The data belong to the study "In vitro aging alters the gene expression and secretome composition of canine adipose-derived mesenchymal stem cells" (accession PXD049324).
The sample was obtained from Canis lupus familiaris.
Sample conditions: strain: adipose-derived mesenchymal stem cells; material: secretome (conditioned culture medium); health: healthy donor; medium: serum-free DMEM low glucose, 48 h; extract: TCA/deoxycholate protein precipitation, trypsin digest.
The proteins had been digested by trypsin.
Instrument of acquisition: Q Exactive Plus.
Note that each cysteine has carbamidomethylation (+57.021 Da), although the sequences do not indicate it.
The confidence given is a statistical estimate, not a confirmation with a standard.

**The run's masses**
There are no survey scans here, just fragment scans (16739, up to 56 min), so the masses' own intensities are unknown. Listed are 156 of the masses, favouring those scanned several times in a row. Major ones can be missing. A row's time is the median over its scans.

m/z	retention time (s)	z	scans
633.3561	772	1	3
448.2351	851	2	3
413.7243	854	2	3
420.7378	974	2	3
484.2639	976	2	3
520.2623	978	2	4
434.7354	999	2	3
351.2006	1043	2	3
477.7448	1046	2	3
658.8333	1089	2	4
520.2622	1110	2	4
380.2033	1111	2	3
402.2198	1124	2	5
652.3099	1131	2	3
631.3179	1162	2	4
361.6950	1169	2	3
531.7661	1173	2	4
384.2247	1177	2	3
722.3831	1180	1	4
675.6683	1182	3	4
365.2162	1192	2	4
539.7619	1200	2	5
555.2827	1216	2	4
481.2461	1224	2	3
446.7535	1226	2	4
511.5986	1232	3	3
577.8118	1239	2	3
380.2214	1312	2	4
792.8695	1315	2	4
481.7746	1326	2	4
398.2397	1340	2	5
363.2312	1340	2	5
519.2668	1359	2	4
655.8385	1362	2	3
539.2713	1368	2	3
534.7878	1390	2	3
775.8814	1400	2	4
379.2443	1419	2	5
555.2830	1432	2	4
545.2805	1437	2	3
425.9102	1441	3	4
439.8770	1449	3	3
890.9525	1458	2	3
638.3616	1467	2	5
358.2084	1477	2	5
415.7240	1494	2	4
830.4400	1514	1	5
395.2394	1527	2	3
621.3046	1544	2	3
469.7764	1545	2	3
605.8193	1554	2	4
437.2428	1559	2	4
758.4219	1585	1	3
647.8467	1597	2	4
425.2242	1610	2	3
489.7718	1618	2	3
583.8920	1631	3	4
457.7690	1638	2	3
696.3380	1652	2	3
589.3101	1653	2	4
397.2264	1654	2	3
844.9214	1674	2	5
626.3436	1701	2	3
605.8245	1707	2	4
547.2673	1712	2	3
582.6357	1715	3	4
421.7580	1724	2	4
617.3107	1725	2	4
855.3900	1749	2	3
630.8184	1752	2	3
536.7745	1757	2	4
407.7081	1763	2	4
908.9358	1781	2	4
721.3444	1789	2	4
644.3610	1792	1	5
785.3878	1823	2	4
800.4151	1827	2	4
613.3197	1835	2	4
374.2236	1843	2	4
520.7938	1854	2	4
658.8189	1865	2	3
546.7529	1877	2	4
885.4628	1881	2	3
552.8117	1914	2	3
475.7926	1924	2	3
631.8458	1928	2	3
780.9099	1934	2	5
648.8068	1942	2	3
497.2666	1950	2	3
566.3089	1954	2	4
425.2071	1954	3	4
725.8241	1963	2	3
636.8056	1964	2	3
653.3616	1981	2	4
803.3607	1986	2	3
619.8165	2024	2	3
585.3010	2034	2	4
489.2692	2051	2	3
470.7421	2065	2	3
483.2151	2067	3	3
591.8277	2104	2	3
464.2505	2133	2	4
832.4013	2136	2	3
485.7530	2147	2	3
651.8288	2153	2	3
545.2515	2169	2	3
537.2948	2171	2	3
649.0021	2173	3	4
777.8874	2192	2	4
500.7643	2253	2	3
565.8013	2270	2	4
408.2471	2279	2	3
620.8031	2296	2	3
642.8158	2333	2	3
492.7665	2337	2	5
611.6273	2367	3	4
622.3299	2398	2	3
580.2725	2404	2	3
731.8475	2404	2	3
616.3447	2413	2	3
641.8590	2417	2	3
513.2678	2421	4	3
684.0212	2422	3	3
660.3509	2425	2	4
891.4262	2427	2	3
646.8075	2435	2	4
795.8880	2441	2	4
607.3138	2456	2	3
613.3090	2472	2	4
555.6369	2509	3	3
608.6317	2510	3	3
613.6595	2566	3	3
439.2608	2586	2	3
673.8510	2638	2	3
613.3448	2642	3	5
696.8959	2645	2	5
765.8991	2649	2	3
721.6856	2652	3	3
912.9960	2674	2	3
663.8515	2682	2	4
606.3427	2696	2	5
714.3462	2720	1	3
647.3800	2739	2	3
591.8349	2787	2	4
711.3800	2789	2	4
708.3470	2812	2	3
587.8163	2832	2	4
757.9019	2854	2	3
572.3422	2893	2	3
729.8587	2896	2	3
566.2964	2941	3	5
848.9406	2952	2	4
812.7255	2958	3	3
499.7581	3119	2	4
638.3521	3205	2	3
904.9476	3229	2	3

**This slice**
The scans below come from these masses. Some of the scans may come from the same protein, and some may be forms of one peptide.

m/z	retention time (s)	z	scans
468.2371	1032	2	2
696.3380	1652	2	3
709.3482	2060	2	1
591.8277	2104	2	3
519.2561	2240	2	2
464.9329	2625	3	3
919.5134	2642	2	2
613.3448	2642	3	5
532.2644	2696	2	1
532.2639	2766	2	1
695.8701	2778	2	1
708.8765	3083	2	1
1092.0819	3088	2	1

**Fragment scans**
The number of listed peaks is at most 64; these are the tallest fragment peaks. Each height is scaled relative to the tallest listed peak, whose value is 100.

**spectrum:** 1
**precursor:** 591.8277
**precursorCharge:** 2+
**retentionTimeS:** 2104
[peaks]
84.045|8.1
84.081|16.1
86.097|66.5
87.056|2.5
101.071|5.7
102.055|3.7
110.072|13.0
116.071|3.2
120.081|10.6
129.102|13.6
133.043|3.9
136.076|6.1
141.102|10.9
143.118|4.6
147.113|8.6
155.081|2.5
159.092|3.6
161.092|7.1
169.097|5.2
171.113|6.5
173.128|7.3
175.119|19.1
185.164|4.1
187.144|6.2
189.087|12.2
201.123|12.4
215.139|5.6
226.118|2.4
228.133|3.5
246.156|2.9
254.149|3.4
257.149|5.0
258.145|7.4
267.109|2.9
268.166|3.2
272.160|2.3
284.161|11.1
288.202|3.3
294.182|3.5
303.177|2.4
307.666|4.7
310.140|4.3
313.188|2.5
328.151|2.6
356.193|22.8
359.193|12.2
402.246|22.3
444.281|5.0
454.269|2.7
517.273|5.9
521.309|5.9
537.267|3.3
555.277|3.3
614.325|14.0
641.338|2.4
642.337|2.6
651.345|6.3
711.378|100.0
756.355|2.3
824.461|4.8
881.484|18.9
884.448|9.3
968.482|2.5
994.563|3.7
Labelled peaks: 84.045 -> immonium Q-NH3 | 86.097 -> immonium L/I | 101.071 -> immonium Q | 143.118 -> LG-CO internal | 161.092 -> a2 | 171.113 -> LG internal | 173.128 -> SL-CO internal | 175.119 -> y1 | 189.087 -> b2 | 201.123 -> SL internal | 228.133 -> VQ internal | 258.145 -> SLG internal | 268.166 -> GLP internal | 284.161 -> b3-H2O | 303.177 -> y2 | 307.666 -> y5++ | 310.140 -> PPD internal | 356.193 -> y6++ | 359.193 -> b4 | 402.246 -> y3 | 454.269 -> b5-H2O | 517.273 -> y4 | 537.267 -> PPDVQ internal | 614.325 -> y5 | 711.378 -> y6 | 824.461 -> y7 | 881.484 -> y8 | 994.563 -> y9
Shortlist:
- TSLGLPPDVQR (99%)
From: 72 kDa type IV collagenase (A0A8C0S3U9)

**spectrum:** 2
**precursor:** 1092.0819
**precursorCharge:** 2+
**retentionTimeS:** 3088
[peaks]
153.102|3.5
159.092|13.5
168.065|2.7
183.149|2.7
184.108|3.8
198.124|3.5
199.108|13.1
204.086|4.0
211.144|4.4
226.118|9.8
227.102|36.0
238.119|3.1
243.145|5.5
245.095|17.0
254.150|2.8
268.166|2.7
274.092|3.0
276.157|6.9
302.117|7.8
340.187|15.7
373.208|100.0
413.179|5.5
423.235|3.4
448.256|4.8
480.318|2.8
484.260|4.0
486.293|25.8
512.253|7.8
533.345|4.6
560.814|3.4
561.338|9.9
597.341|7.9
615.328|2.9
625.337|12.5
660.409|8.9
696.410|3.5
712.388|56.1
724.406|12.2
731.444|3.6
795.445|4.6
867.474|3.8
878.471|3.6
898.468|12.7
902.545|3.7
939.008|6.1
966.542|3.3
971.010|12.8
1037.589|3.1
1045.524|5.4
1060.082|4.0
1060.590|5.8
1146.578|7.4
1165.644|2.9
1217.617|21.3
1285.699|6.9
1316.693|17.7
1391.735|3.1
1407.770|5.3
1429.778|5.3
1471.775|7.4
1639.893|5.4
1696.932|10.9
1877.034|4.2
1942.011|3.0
Labelled peaks: 159.092 -> immonium W | 183.149 -> PL-CO internal | 199.108 -> PE-CO internal | 211.144 -> PL internal | 226.118 -> b2-NH3 | 227.102 -> PE internal | 243.145 -> b2 | 245.095 -> PM(ox) internal | 268.166 -> GPL internal | 276.157 -> y2 | 302.117 -> PM(ox)G internal | 340.187 -> PEL internal | 373.208 -> y3 | 413.179 -> WPE internal | 423.235 -> b4-CH4SO | 486.293 -> y4 | 512.253 -> PM(ox)GPL internal | 560.814 -> b11-H2O++ | 615.328 -> y5 | 625.337 -> PM(ox)GPLL internal | 712.388 -> y6 | 867.474 -> b8 | 898.468 -> y7 | 902.545 -> b9-CH4SO | 939.008 -> y17-CH4SO++ | 966.542 -> b9 | 971.010 -> y17++ | 1037.589 -> b10 | 1045.524 -> y8 | 1060.082 -> p-CH4SO++ | 1060.590 -> p-CH4SO++ 13C | 1146.578 -> y9 | 1217.617 -> y10 | 1285.699 -> b12 | 1316.693 -> y11 | 1407.770 -> b13-CH4SO | 1429.778 -> y12 | 1471.775 -> b13 | 1639.893 -> y14 | 1696.932 -> y15
Shortlist:
- NKPM(ox)GPLLVATFWPELPEK (99%)
From: 72 kDa type IV collagenase (A0A8C0S3U9)

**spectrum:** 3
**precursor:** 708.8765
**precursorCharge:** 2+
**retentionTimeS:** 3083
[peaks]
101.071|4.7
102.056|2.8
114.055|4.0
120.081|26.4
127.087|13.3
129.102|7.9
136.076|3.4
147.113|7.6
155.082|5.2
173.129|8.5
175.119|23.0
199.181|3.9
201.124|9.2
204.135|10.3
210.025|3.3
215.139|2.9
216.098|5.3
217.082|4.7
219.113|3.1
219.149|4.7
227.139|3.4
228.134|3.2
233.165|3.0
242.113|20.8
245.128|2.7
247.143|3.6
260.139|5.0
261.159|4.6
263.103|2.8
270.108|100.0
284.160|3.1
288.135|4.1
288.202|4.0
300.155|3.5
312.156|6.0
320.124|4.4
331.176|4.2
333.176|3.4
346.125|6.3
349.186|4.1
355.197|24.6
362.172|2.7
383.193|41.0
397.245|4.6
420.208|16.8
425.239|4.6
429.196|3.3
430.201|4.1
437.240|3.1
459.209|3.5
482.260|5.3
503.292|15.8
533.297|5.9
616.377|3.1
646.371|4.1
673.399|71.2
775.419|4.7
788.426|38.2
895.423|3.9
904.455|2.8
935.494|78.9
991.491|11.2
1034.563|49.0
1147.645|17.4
Labelled peaks: 101.071 -> immonium Q | 120.081 -> immonium F | 127.087 -> a1 | 155.082 -> b1 | 173.129 -> IS-CO internal | 175.119 -> y1 | 201.124 -> IS internal | 216.098 -> SQ internal | 219.149 -> VF-CO internal | 242.113 -> a2 | 247.143 -> VF internal | 263.103 -> FD internal | 270.108 -> b2 | 288.202 -> y2 | 320.124 -> FDG internal | 355.197 -> a3 | 362.172 -> VFD internal | 383.193 -> b3 | 482.260 -> b4 | 503.292 -> y4 | 616.377 -> y5 | 673.399 -> y6 | 788.426 -> y7 | 935.494 -> y8 | 1034.563 -> y9 | 1147.645 -> y10
Shortlist:
- (+26)-QDIVFDGISQIR (90%)
From: 72 kDa type IV collagenase (A0A8C0S3U9)

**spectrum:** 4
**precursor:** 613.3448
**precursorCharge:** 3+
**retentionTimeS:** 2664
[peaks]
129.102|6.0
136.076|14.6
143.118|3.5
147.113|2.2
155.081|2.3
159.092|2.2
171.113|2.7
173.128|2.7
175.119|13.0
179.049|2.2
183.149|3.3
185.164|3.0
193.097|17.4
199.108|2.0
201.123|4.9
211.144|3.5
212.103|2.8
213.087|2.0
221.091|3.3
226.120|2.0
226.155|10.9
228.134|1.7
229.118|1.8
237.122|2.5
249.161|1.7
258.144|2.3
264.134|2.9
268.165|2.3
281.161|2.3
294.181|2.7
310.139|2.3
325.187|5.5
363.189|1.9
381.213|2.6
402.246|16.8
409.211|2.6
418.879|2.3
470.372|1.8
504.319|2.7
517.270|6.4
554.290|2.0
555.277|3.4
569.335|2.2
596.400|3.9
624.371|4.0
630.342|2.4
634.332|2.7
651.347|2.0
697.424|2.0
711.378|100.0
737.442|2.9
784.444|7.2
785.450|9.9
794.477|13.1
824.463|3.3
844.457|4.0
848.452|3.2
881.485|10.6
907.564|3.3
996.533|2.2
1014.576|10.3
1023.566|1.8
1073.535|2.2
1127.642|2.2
Against scan 1, the neutral mass is about 655.37 Da heavier. Shared peaks include scan 1's y1, y3, y4, y6, y7 and y8. Shifted by that mass: scan 1's b2 to 844.457 (b8 here).
Labelled peaks: 136.076 -> immonium Y | 143.118 -> LG-CO internal | 171.113 -> LG internal | 173.128 -> SL-CO internal | 175.119 -> y1 | 183.149 -> PL-CO internal | 193.097 -> a2 | 201.123 -> SL internal | 211.144 -> PL internal | 213.087 -> PD internal | 221.091 -> b2 | 226.155 -> PK internal | 228.134 -> VQ internal | 258.144 -> SLG internal | 268.165 -> GLP internal | 310.139 -> PPD internal | 402.246 -> y3 | 409.211 -> PPDV internal | 517.270 -> y4 | 624.371 -> PKPLTS internal | 711.378 -> y6 | 824.463 -> y7 | 844.457 -> b8 | 881.485 -> y8 | 1127.642 -> b11
Shortlist:
- GYPKPLTSLGLPPDVQR (99%)
From: 72 kDa type IV collagenase (A0A8C0S3U9)

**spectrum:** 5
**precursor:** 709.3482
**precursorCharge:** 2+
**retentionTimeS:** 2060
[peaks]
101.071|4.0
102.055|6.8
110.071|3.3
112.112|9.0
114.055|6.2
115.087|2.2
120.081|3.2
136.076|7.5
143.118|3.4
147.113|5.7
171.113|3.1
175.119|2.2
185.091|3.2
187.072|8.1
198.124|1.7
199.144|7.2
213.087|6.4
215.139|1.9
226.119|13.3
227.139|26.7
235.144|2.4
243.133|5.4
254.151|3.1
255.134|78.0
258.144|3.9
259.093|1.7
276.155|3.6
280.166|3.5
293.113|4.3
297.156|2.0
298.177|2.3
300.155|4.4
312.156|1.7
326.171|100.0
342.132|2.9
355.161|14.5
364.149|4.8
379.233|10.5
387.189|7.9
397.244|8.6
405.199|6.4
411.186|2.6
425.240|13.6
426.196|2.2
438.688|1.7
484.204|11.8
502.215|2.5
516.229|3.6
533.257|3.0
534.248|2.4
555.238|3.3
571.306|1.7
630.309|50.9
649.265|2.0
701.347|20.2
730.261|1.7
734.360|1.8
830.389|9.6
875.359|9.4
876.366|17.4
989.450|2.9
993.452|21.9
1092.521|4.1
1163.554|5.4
Labelled peaks: 101.071 -> immonium Q | 102.055 -> immonium E | 112.112 -> a1 | 136.076 -> immonium Y | 143.118 -> AV-CO internal | 147.113 -> y1 | 171.113 -> AV internal | 187.072 -> DA internal | 198.124 -> PQ-CO internal | 226.119 -> PQ internal | 227.139 -> a2 | 255.134 -> b2 | 258.144 -> y2-H2O | 259.093 -> EE internal | 276.155 -> y2 | 293.113 -> YE internal | 297.156 -> APQ internal | 298.177 -> a3 | 326.171 -> b3 | 355.161 -> PQE internal | 364.149 -> YEA internal | 387.189 -> y3-H2O | 397.244 -> a4 | 405.199 -> y3 | 425.240 -> b4 | 426.196 -> EAPQ internal | 484.204 -> PQEE internal | 516.229 -> y4-NH3 | 533.257 -> y4 | 630.309 -> y5 | 701.347 -> y6 | 830.389 -> y7 | 993.452 -> y8 | 1092.521 -> y9 | 1163.554 -> y10
Shortlist:
- (+26)-IDAVYEAPQEEK (90%)
From: 72 kDa type IV collagenase (A0A8C0S3U9)

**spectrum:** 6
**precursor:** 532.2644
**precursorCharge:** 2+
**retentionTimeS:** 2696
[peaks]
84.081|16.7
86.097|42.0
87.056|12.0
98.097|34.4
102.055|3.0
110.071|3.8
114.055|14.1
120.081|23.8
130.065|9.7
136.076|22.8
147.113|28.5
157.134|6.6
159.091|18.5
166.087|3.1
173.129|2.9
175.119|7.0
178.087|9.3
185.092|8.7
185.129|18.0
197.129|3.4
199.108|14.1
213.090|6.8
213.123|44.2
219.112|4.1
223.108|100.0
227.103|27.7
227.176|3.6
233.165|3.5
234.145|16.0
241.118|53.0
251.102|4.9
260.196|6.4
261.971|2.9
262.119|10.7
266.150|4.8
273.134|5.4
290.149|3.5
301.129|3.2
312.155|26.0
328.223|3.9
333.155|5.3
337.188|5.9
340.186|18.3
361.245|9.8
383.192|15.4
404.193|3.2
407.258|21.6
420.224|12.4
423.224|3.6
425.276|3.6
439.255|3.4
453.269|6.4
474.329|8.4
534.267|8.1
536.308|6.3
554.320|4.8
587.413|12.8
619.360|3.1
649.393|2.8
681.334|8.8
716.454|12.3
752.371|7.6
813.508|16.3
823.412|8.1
Labelled peaks: 84.081 -> immonium K-NH3 | 87.056 -> immonium N | 98.097 -> a1 | 120.081 -> immonium F | 147.113 -> y1 | 159.091 -> immonium W | 213.123 -> a2 | 219.112 -> AF internal | 223.108 -> b2-H2O | 234.145 -> y2 | 241.118 -> b2 | 262.119 -> FN internal | 273.134 -> NW-CO internal | 290.149 -> AAF internal | 301.129 -> NW internal | 312.155 -> b3 | 333.155 -> AFN internal | 383.192 -> b4 | 404.193 -> AAFN internal | 420.224 -> y3 | 534.267 -> y4 | 681.334 -> y5 | 752.371 -> y6 | 823.412 -> y7
Shortlist:
- (+26)-VDAAFNWSK (90%)
From: 72 kDa type IV collagenase (A0A8C0S3U9)

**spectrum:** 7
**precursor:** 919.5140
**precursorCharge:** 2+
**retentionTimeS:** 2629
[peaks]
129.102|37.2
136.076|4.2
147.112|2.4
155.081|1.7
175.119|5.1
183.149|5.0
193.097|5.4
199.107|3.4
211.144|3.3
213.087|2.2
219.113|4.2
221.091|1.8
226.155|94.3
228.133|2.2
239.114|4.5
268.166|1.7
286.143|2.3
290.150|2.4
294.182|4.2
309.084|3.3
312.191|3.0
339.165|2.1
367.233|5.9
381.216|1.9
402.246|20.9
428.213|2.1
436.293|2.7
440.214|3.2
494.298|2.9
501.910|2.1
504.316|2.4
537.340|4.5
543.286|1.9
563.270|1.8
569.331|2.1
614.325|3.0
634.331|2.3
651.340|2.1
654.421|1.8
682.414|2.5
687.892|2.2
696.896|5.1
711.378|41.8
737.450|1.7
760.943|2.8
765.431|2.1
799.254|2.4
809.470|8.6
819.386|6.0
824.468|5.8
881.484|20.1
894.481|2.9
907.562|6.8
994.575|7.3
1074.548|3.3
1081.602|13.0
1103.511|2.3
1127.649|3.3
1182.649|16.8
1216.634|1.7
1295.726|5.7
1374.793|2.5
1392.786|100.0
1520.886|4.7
Same neutral mass as scan 4, at another charge. Shared peaks include scan 4's b2, b11, y1, y3, y6, y7 and y8.
Labelled peaks: 136.076 -> immonium Y | 175.119 -> y1 | 183.149 -> PL-CO internal | 193.097 -> a2 | 211.144 -> PL internal | 213.087 -> PD internal | 221.091 -> b2 | 226.155 -> PK internal | 228.133 -> VQ internal | 268.166 -> GLP internal | 290.150 -> a3 | 294.182 -> PLT-H2O internal | 312.191 -> PLT internal | 402.246 -> y3 | 436.293 -> PKPL internal | 440.214 -> PDVQ internal | 537.340 -> PKPLT internal | 569.331 -> PLTSLG internal | 614.325 -> y5 | 687.892 -> y13-H2O++ | 696.896 -> y13++ | 711.378 -> y6 | 760.943 -> y14++ | 809.470 -> y15++ | 824.468 -> y7 | 881.484 -> y8 | 994.575 -> y9 | 1081.602 -> y10 | 1127.649 -> b11 | 1182.649 -> y11 | 1295.726 -> y12 | 1392.786 -> y13 | 1520.886 -> y14
Shortlist:
- GYPKPLTSLGLPPDVQR (99%)
From: 72 kDa type IV collagenase (A0A8C0S3U9)

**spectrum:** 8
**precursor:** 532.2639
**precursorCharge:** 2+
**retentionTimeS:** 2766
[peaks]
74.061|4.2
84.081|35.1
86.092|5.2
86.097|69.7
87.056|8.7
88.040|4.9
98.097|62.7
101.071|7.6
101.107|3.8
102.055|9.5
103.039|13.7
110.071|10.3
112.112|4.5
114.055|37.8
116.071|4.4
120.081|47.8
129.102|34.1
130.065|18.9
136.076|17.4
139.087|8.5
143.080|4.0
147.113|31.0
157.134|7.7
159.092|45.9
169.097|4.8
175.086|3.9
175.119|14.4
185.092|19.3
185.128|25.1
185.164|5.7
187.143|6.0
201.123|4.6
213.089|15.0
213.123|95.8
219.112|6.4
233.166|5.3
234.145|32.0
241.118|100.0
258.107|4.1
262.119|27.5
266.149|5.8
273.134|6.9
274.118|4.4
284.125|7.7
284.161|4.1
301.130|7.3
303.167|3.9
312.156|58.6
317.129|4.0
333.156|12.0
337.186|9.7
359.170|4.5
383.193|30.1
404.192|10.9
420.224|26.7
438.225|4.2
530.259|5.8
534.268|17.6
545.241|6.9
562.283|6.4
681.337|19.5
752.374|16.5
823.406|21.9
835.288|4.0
Same precursor as scan 6. Recurring here: that scan's b4, y1, y2, y3, y4, y5, y6 and y7.
Labelled peaks: 84.081 -> immonium K-NH3 | 87.056 -> immonium N | 88.040 -> immonium D | 98.097 -> a1 | 101.107 -> immonium K | 120.081 -> immonium F | 129.102 -> y1-H2O | 143.080 -> AA internal | 147.113 -> y1 | 159.092 -> immonium W | 213.123 -> a2 | 219.112 -> AF internal | 234.145 -> y2 | 241.118 -> b2 | 258.107 -> DAA internal | 262.119 -> FN internal | 273.134 -> NW-CO internal | 274.118 -> WS internal | 284.161 -> a3 | 301.130 -> NW internal | 312.156 -> b3 | 333.156 -> AFN internal | 383.193 -> b4 | 404.192 -> AAFN internal | 420.224 -> y3 | 530.259 -> b5 | 534.268 -> y4 | 681.337 -> y5 | 752.374 -> y6 | 823.406 -> y7
Shortlist:
- (+26)-VDAAFNWSK (90%)
From: 72 kDa type IV collagenase (A0A8C0S3U9)

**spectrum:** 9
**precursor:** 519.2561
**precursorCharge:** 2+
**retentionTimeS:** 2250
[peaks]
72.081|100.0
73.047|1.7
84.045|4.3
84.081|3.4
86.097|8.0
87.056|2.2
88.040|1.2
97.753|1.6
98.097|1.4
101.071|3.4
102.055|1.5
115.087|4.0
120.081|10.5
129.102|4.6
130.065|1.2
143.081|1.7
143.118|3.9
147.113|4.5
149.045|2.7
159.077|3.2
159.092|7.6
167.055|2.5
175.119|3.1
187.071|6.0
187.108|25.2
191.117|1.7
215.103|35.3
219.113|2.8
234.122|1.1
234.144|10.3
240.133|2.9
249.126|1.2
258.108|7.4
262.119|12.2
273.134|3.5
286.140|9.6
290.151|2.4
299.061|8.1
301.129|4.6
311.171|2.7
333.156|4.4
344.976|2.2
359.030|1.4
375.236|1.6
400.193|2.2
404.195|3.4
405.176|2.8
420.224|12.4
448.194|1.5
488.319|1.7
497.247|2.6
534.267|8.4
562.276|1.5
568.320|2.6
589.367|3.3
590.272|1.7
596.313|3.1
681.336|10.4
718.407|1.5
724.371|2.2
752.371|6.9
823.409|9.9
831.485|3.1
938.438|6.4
Relative to scan 8, this peptide measures about 26.02 Da lighter. The peaks in common include scan 8's y1, y2, y3, y4, y5, y6 and y7. Shifted by that mass: scan 8's b2 to 215.103, b3 to 286.140.
Labelled peaks: 72.081 -> immonium V | 84.081 -> immonium K-NH3 | 87.056 -> immonium N | 88.040 -> immonium D | 115.087 -> AA-CO internal | 120.081 -> immonium F | 129.102 -> y1-H2O | 143.081 -> AA internal | 147.113 -> y1 | 159.077 -> DA-CO internal | 159.092 -> immonium W | 187.071 -> DA internal | 187.108 -> a2 | 191.117 -> AF-CO internal | 215.103 -> b2 | 219.113 -> AF internal | 234.122 -> FN-CO internal | 234.144 -> y2 | 258.108 -> DAA internal | 262.119 -> FN internal | 273.134 -> NW-CO internal | 286.140 -> b3 | 290.151 -> AAF internal | 301.129 -> NW internal | 333.156 -> AFN internal | 404.195 -> AAFN internal | 405.176 -> DAAF internal | 420.224 -> y3 | 534.267 -> y4 | 681.336 -> y5 | 752.371 -> y6 | 823.409 -> y7 | 938.438 -> y8
Shortlist:
- VDAAFNWSK (99%)
From: 72 kDa type IV collagenase (A0A8C0S3U9)

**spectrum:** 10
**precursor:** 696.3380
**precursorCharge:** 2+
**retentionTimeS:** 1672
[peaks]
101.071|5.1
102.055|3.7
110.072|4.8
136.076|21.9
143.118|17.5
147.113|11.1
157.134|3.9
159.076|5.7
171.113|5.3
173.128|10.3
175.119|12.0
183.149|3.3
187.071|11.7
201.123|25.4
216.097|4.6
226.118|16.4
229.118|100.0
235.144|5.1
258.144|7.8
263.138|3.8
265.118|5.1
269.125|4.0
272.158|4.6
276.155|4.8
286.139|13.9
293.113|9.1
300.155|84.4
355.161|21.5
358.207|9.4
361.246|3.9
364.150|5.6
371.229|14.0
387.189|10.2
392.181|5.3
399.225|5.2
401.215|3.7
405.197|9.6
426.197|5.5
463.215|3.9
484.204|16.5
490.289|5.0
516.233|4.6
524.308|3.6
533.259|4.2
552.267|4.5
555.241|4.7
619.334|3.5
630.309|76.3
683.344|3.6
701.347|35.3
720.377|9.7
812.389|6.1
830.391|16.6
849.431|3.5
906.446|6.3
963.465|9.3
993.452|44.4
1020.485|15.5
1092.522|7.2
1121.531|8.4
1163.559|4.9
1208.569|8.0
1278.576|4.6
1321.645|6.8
Relative to scan 5, the neutral mass is about 26.02 Da lighter. Recurring here: that scan's y3, y4, y5, y6, y7, y8, y9 and y10. Shifted by that mass: that scan's b2 to 229.118, b3 to 300.155, b4 to 399.225.
Labelled peaks: 101.071 -> immonium Q | 102.055 -> immonium E | 136.076 -> immonium Y | 143.118 -> AV-CO internal | 147.113 -> y1 | 159.076 -> DA-CO internal | 171.113 -> AV internal | 187.071 -> DA internal | 201.123 -> a2 | 226.118 -> PQ internal | 229.118 -> b2 | 235.144 -> VY-CO internal | 258.144 -> y2-H2O | 263.138 -> VY internal | 265.118 -> YE-CO internal | 272.158 -> a3 | 276.155 -> y2 | 286.139 -> DAV internal | 293.113 -> YE internal | 300.155 -> b3 | 355.161 -> PQE internal | 364.150 -> YEA internal | 371.229 -> a4 | 387.189 -> y3-H2O | 392.181 -> VYE internal | 399.225 -> b4 | 405.197 -> y3 | 426.197 -> EAPQ internal | 463.215 -> AVYE internal | 484.204 -> PQEE internal | 516.233 -> y4-NH3 | 533.259 -> y4 | 630.309 -> y5 | 701.347 -> y6 | 830.391 -> y7 | 993.452 -> y8 | 1092.522 -> y9 | 1163.559 -> y10 | 1278.576 -> y11
Shortlist:
- IDAVYEAPQEEK (99%)
From: 72 kDa type IV collagenase (A0A8C0S3U9)

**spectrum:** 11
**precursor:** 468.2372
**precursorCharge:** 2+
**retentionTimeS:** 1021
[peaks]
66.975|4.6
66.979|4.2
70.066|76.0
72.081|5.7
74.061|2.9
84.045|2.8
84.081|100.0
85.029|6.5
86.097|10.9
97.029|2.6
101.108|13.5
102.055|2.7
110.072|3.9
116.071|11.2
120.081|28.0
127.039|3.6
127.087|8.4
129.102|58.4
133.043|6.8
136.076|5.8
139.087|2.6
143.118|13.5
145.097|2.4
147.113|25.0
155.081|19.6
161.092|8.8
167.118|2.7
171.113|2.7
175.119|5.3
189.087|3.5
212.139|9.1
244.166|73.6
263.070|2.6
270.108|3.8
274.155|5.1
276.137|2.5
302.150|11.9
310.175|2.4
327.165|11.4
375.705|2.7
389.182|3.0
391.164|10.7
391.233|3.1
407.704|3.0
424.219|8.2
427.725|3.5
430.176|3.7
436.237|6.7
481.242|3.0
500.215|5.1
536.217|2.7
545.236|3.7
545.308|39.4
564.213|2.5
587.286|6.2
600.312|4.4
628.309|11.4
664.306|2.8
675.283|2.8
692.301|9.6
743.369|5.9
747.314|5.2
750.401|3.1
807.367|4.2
Labelled peaks: 70.066 -> immonium P | 84.081 -> immonium K-NH3 | 101.108 -> a1 | 120.081 -> immonium F | 127.087 -> PG-CO internal | 129.102 -> y1-H2O | 147.113 -> y1 | 155.081 -> PG internal | 212.139 -> b2-CH4SO | 244.166 -> y2 | 263.070 -> M(ox)D internal | 270.108 -> DPG internal | 276.137 -> b2 | 302.150 -> PGF internal | 327.165 -> b3-CH4SO | 391.164 -> b3 | 391.233 -> y3 | 424.219 -> b4-CH4SO | 436.237 -> p-CH4SO++ | 481.242 -> b5-CH4SO | 545.236 -> b5 | 545.308 -> y5 | 628.309 -> b6-CH4SO | 675.283 -> b6-NH3 | 692.301 -> b6 | 743.369 -> y7-CH4SO | 807.367 -> y7
Shortlist:
- KM(ox)DPGFPK (99%)
From: 72 kDa type IV collagenase (A0A8C0S3U9)

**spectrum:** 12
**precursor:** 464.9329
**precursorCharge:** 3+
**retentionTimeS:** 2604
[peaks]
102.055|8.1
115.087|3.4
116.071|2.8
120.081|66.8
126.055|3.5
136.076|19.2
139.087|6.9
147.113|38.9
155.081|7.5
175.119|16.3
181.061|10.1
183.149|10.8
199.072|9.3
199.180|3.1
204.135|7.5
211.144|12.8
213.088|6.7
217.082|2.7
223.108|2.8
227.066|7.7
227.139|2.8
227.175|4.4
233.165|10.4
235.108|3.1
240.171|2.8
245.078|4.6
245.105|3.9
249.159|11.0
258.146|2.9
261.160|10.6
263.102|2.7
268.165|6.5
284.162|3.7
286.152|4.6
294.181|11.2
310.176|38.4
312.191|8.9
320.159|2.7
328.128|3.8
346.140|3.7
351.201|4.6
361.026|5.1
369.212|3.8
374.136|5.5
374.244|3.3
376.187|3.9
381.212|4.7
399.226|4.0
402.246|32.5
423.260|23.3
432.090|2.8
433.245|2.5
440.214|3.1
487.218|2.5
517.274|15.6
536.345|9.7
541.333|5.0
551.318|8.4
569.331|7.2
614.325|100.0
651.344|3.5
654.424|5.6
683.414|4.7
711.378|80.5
Compared with scan 1, this peptide measures about 210.14 Da heavier. Shared peaks include scan 1's y1, y3, y4, y5 and y6. Shifted by that mass: scan 1's b2 to 399.226 (b4 here), b4 to 569.331 (b6 here).
Labelled peaks: 175.119 -> y1 | 183.149 -> a2 | 211.144 -> b2 | 213.088 -> PD internal | 258.146 -> SLG internal | 268.165 -> GLP internal | 286.152 -> y2-NH3 | 294.181 -> b3-H2O | 312.191 -> b3 | 381.212 -> b4-H2O | 399.226 -> b4 | 402.246 -> y3 | 440.214 -> PDVQ internal | 517.274 -> y4 | 541.333 -> a6 | 551.318 -> b6-H2O | 569.331 -> b6 | 614.325 -> y5 | 711.378 -> y6
Shortlist:
- PLTSLGLPPDVQR (99%)
From: 72 kDa type IV collagenase (A0A8C0S3U9)

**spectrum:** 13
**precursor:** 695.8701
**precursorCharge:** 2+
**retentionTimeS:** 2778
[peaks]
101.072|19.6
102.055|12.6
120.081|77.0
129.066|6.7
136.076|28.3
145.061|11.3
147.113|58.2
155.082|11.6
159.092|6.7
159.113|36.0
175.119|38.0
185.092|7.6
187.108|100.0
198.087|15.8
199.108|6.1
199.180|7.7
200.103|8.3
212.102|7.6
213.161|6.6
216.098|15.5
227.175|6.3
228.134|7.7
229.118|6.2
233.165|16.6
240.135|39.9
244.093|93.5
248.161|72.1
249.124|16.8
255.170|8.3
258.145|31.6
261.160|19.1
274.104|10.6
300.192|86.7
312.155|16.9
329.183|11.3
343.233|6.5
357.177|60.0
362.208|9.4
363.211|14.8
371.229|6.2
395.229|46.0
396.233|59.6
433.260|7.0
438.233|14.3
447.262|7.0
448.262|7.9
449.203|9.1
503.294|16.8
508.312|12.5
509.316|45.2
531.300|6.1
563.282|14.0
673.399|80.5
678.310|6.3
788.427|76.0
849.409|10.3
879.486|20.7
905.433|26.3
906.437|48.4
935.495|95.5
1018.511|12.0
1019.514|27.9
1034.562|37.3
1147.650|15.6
Relative to scan 3, the neutral mass is about 26.01 Da lighter. The peaks in common include that scan's y1, y4, y6, y7, y8, y9 and y10. Moved by the same mass: scan 3's b2 to 244.093, b3 to 357.177.
Labelled peaks: 101.072 -> a1 | 120.081 -> immonium F | 175.119 -> y1 | 216.098 -> a2 | 240.135 -> GIS-H2O internal | 244.093 -> b2 | 258.145 -> GIS internal | 329.183 -> a3 | 357.177 -> b3 | 438.233 -> b4-H2O | 503.294 -> y4 | 673.399 -> y6 | 788.427 -> y7 | 935.495 -> y8 | 1034.562 -> y9 | 1147.650 -> y10
Shortlist:
- QDIVFDGISQIR (99%)
From: 72 kDa type IV collagenase (A0A8C0S3U9)

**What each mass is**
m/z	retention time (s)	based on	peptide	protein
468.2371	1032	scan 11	KM(ox)DPGFPK	72 kDa type IV collagenase (A0A8C0S3U9)
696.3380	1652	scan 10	IDAVYEAPQEEK	72 kDa type IV collagenase (A0A8C0S3U9)
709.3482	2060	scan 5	(+26)-IDAVYEAPQEEK	72 kDa type IV collagenase (A0A8C0S3U9)
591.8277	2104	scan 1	TSLGLPPDVQR	72 kDa type IV collagenase (A0A8C0S3U9)
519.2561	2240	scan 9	VDAAFNWSK	72 kDa type IV collagenase (A0A8C0S3U9)
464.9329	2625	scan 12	PLTSLGLPPDVQR	72 kDa type IV collagenase (A0A8C0S3U9)
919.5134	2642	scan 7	GYPKPLTSLGLPPDVQR	72 kDa type IV collagenase (A0A8C0S3U9)
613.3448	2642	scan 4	GYPKPLTSLGLPPDVQR	72 kDa type IV collagenase (A0A8C0S3U9)
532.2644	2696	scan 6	(+26)-VDAAFNWSK	72 kDa type IV collagenase (A0A8C0S3U9)
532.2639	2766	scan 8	(+26)-VDAAFNWSK	72 kDa type IV collagenase (A0A8C0S3U9)
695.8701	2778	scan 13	QDIVFDGISQIR	72 kDa type IV collagenase (A0A8C0S3U9)
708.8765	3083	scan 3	(+26)-QDIVFDGISQIR	72 kDa type IV collagenase (A0A8C0S3U9)
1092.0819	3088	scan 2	NKPM(ox)GPLLVATFWPELPEK	72 kDa type IV collagenase (A0A8C0S3U9)

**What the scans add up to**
- Scans 1, 2, 3, 4, 5, 6, 7, 8, 9, 10, 11, 12 and 13: 8 peptides of 72 kDa type IV collagenase (A0A8C0S3U9). These scans cover residues 756-767, 786-816, 836-861 and 882-889 of its 945 residues.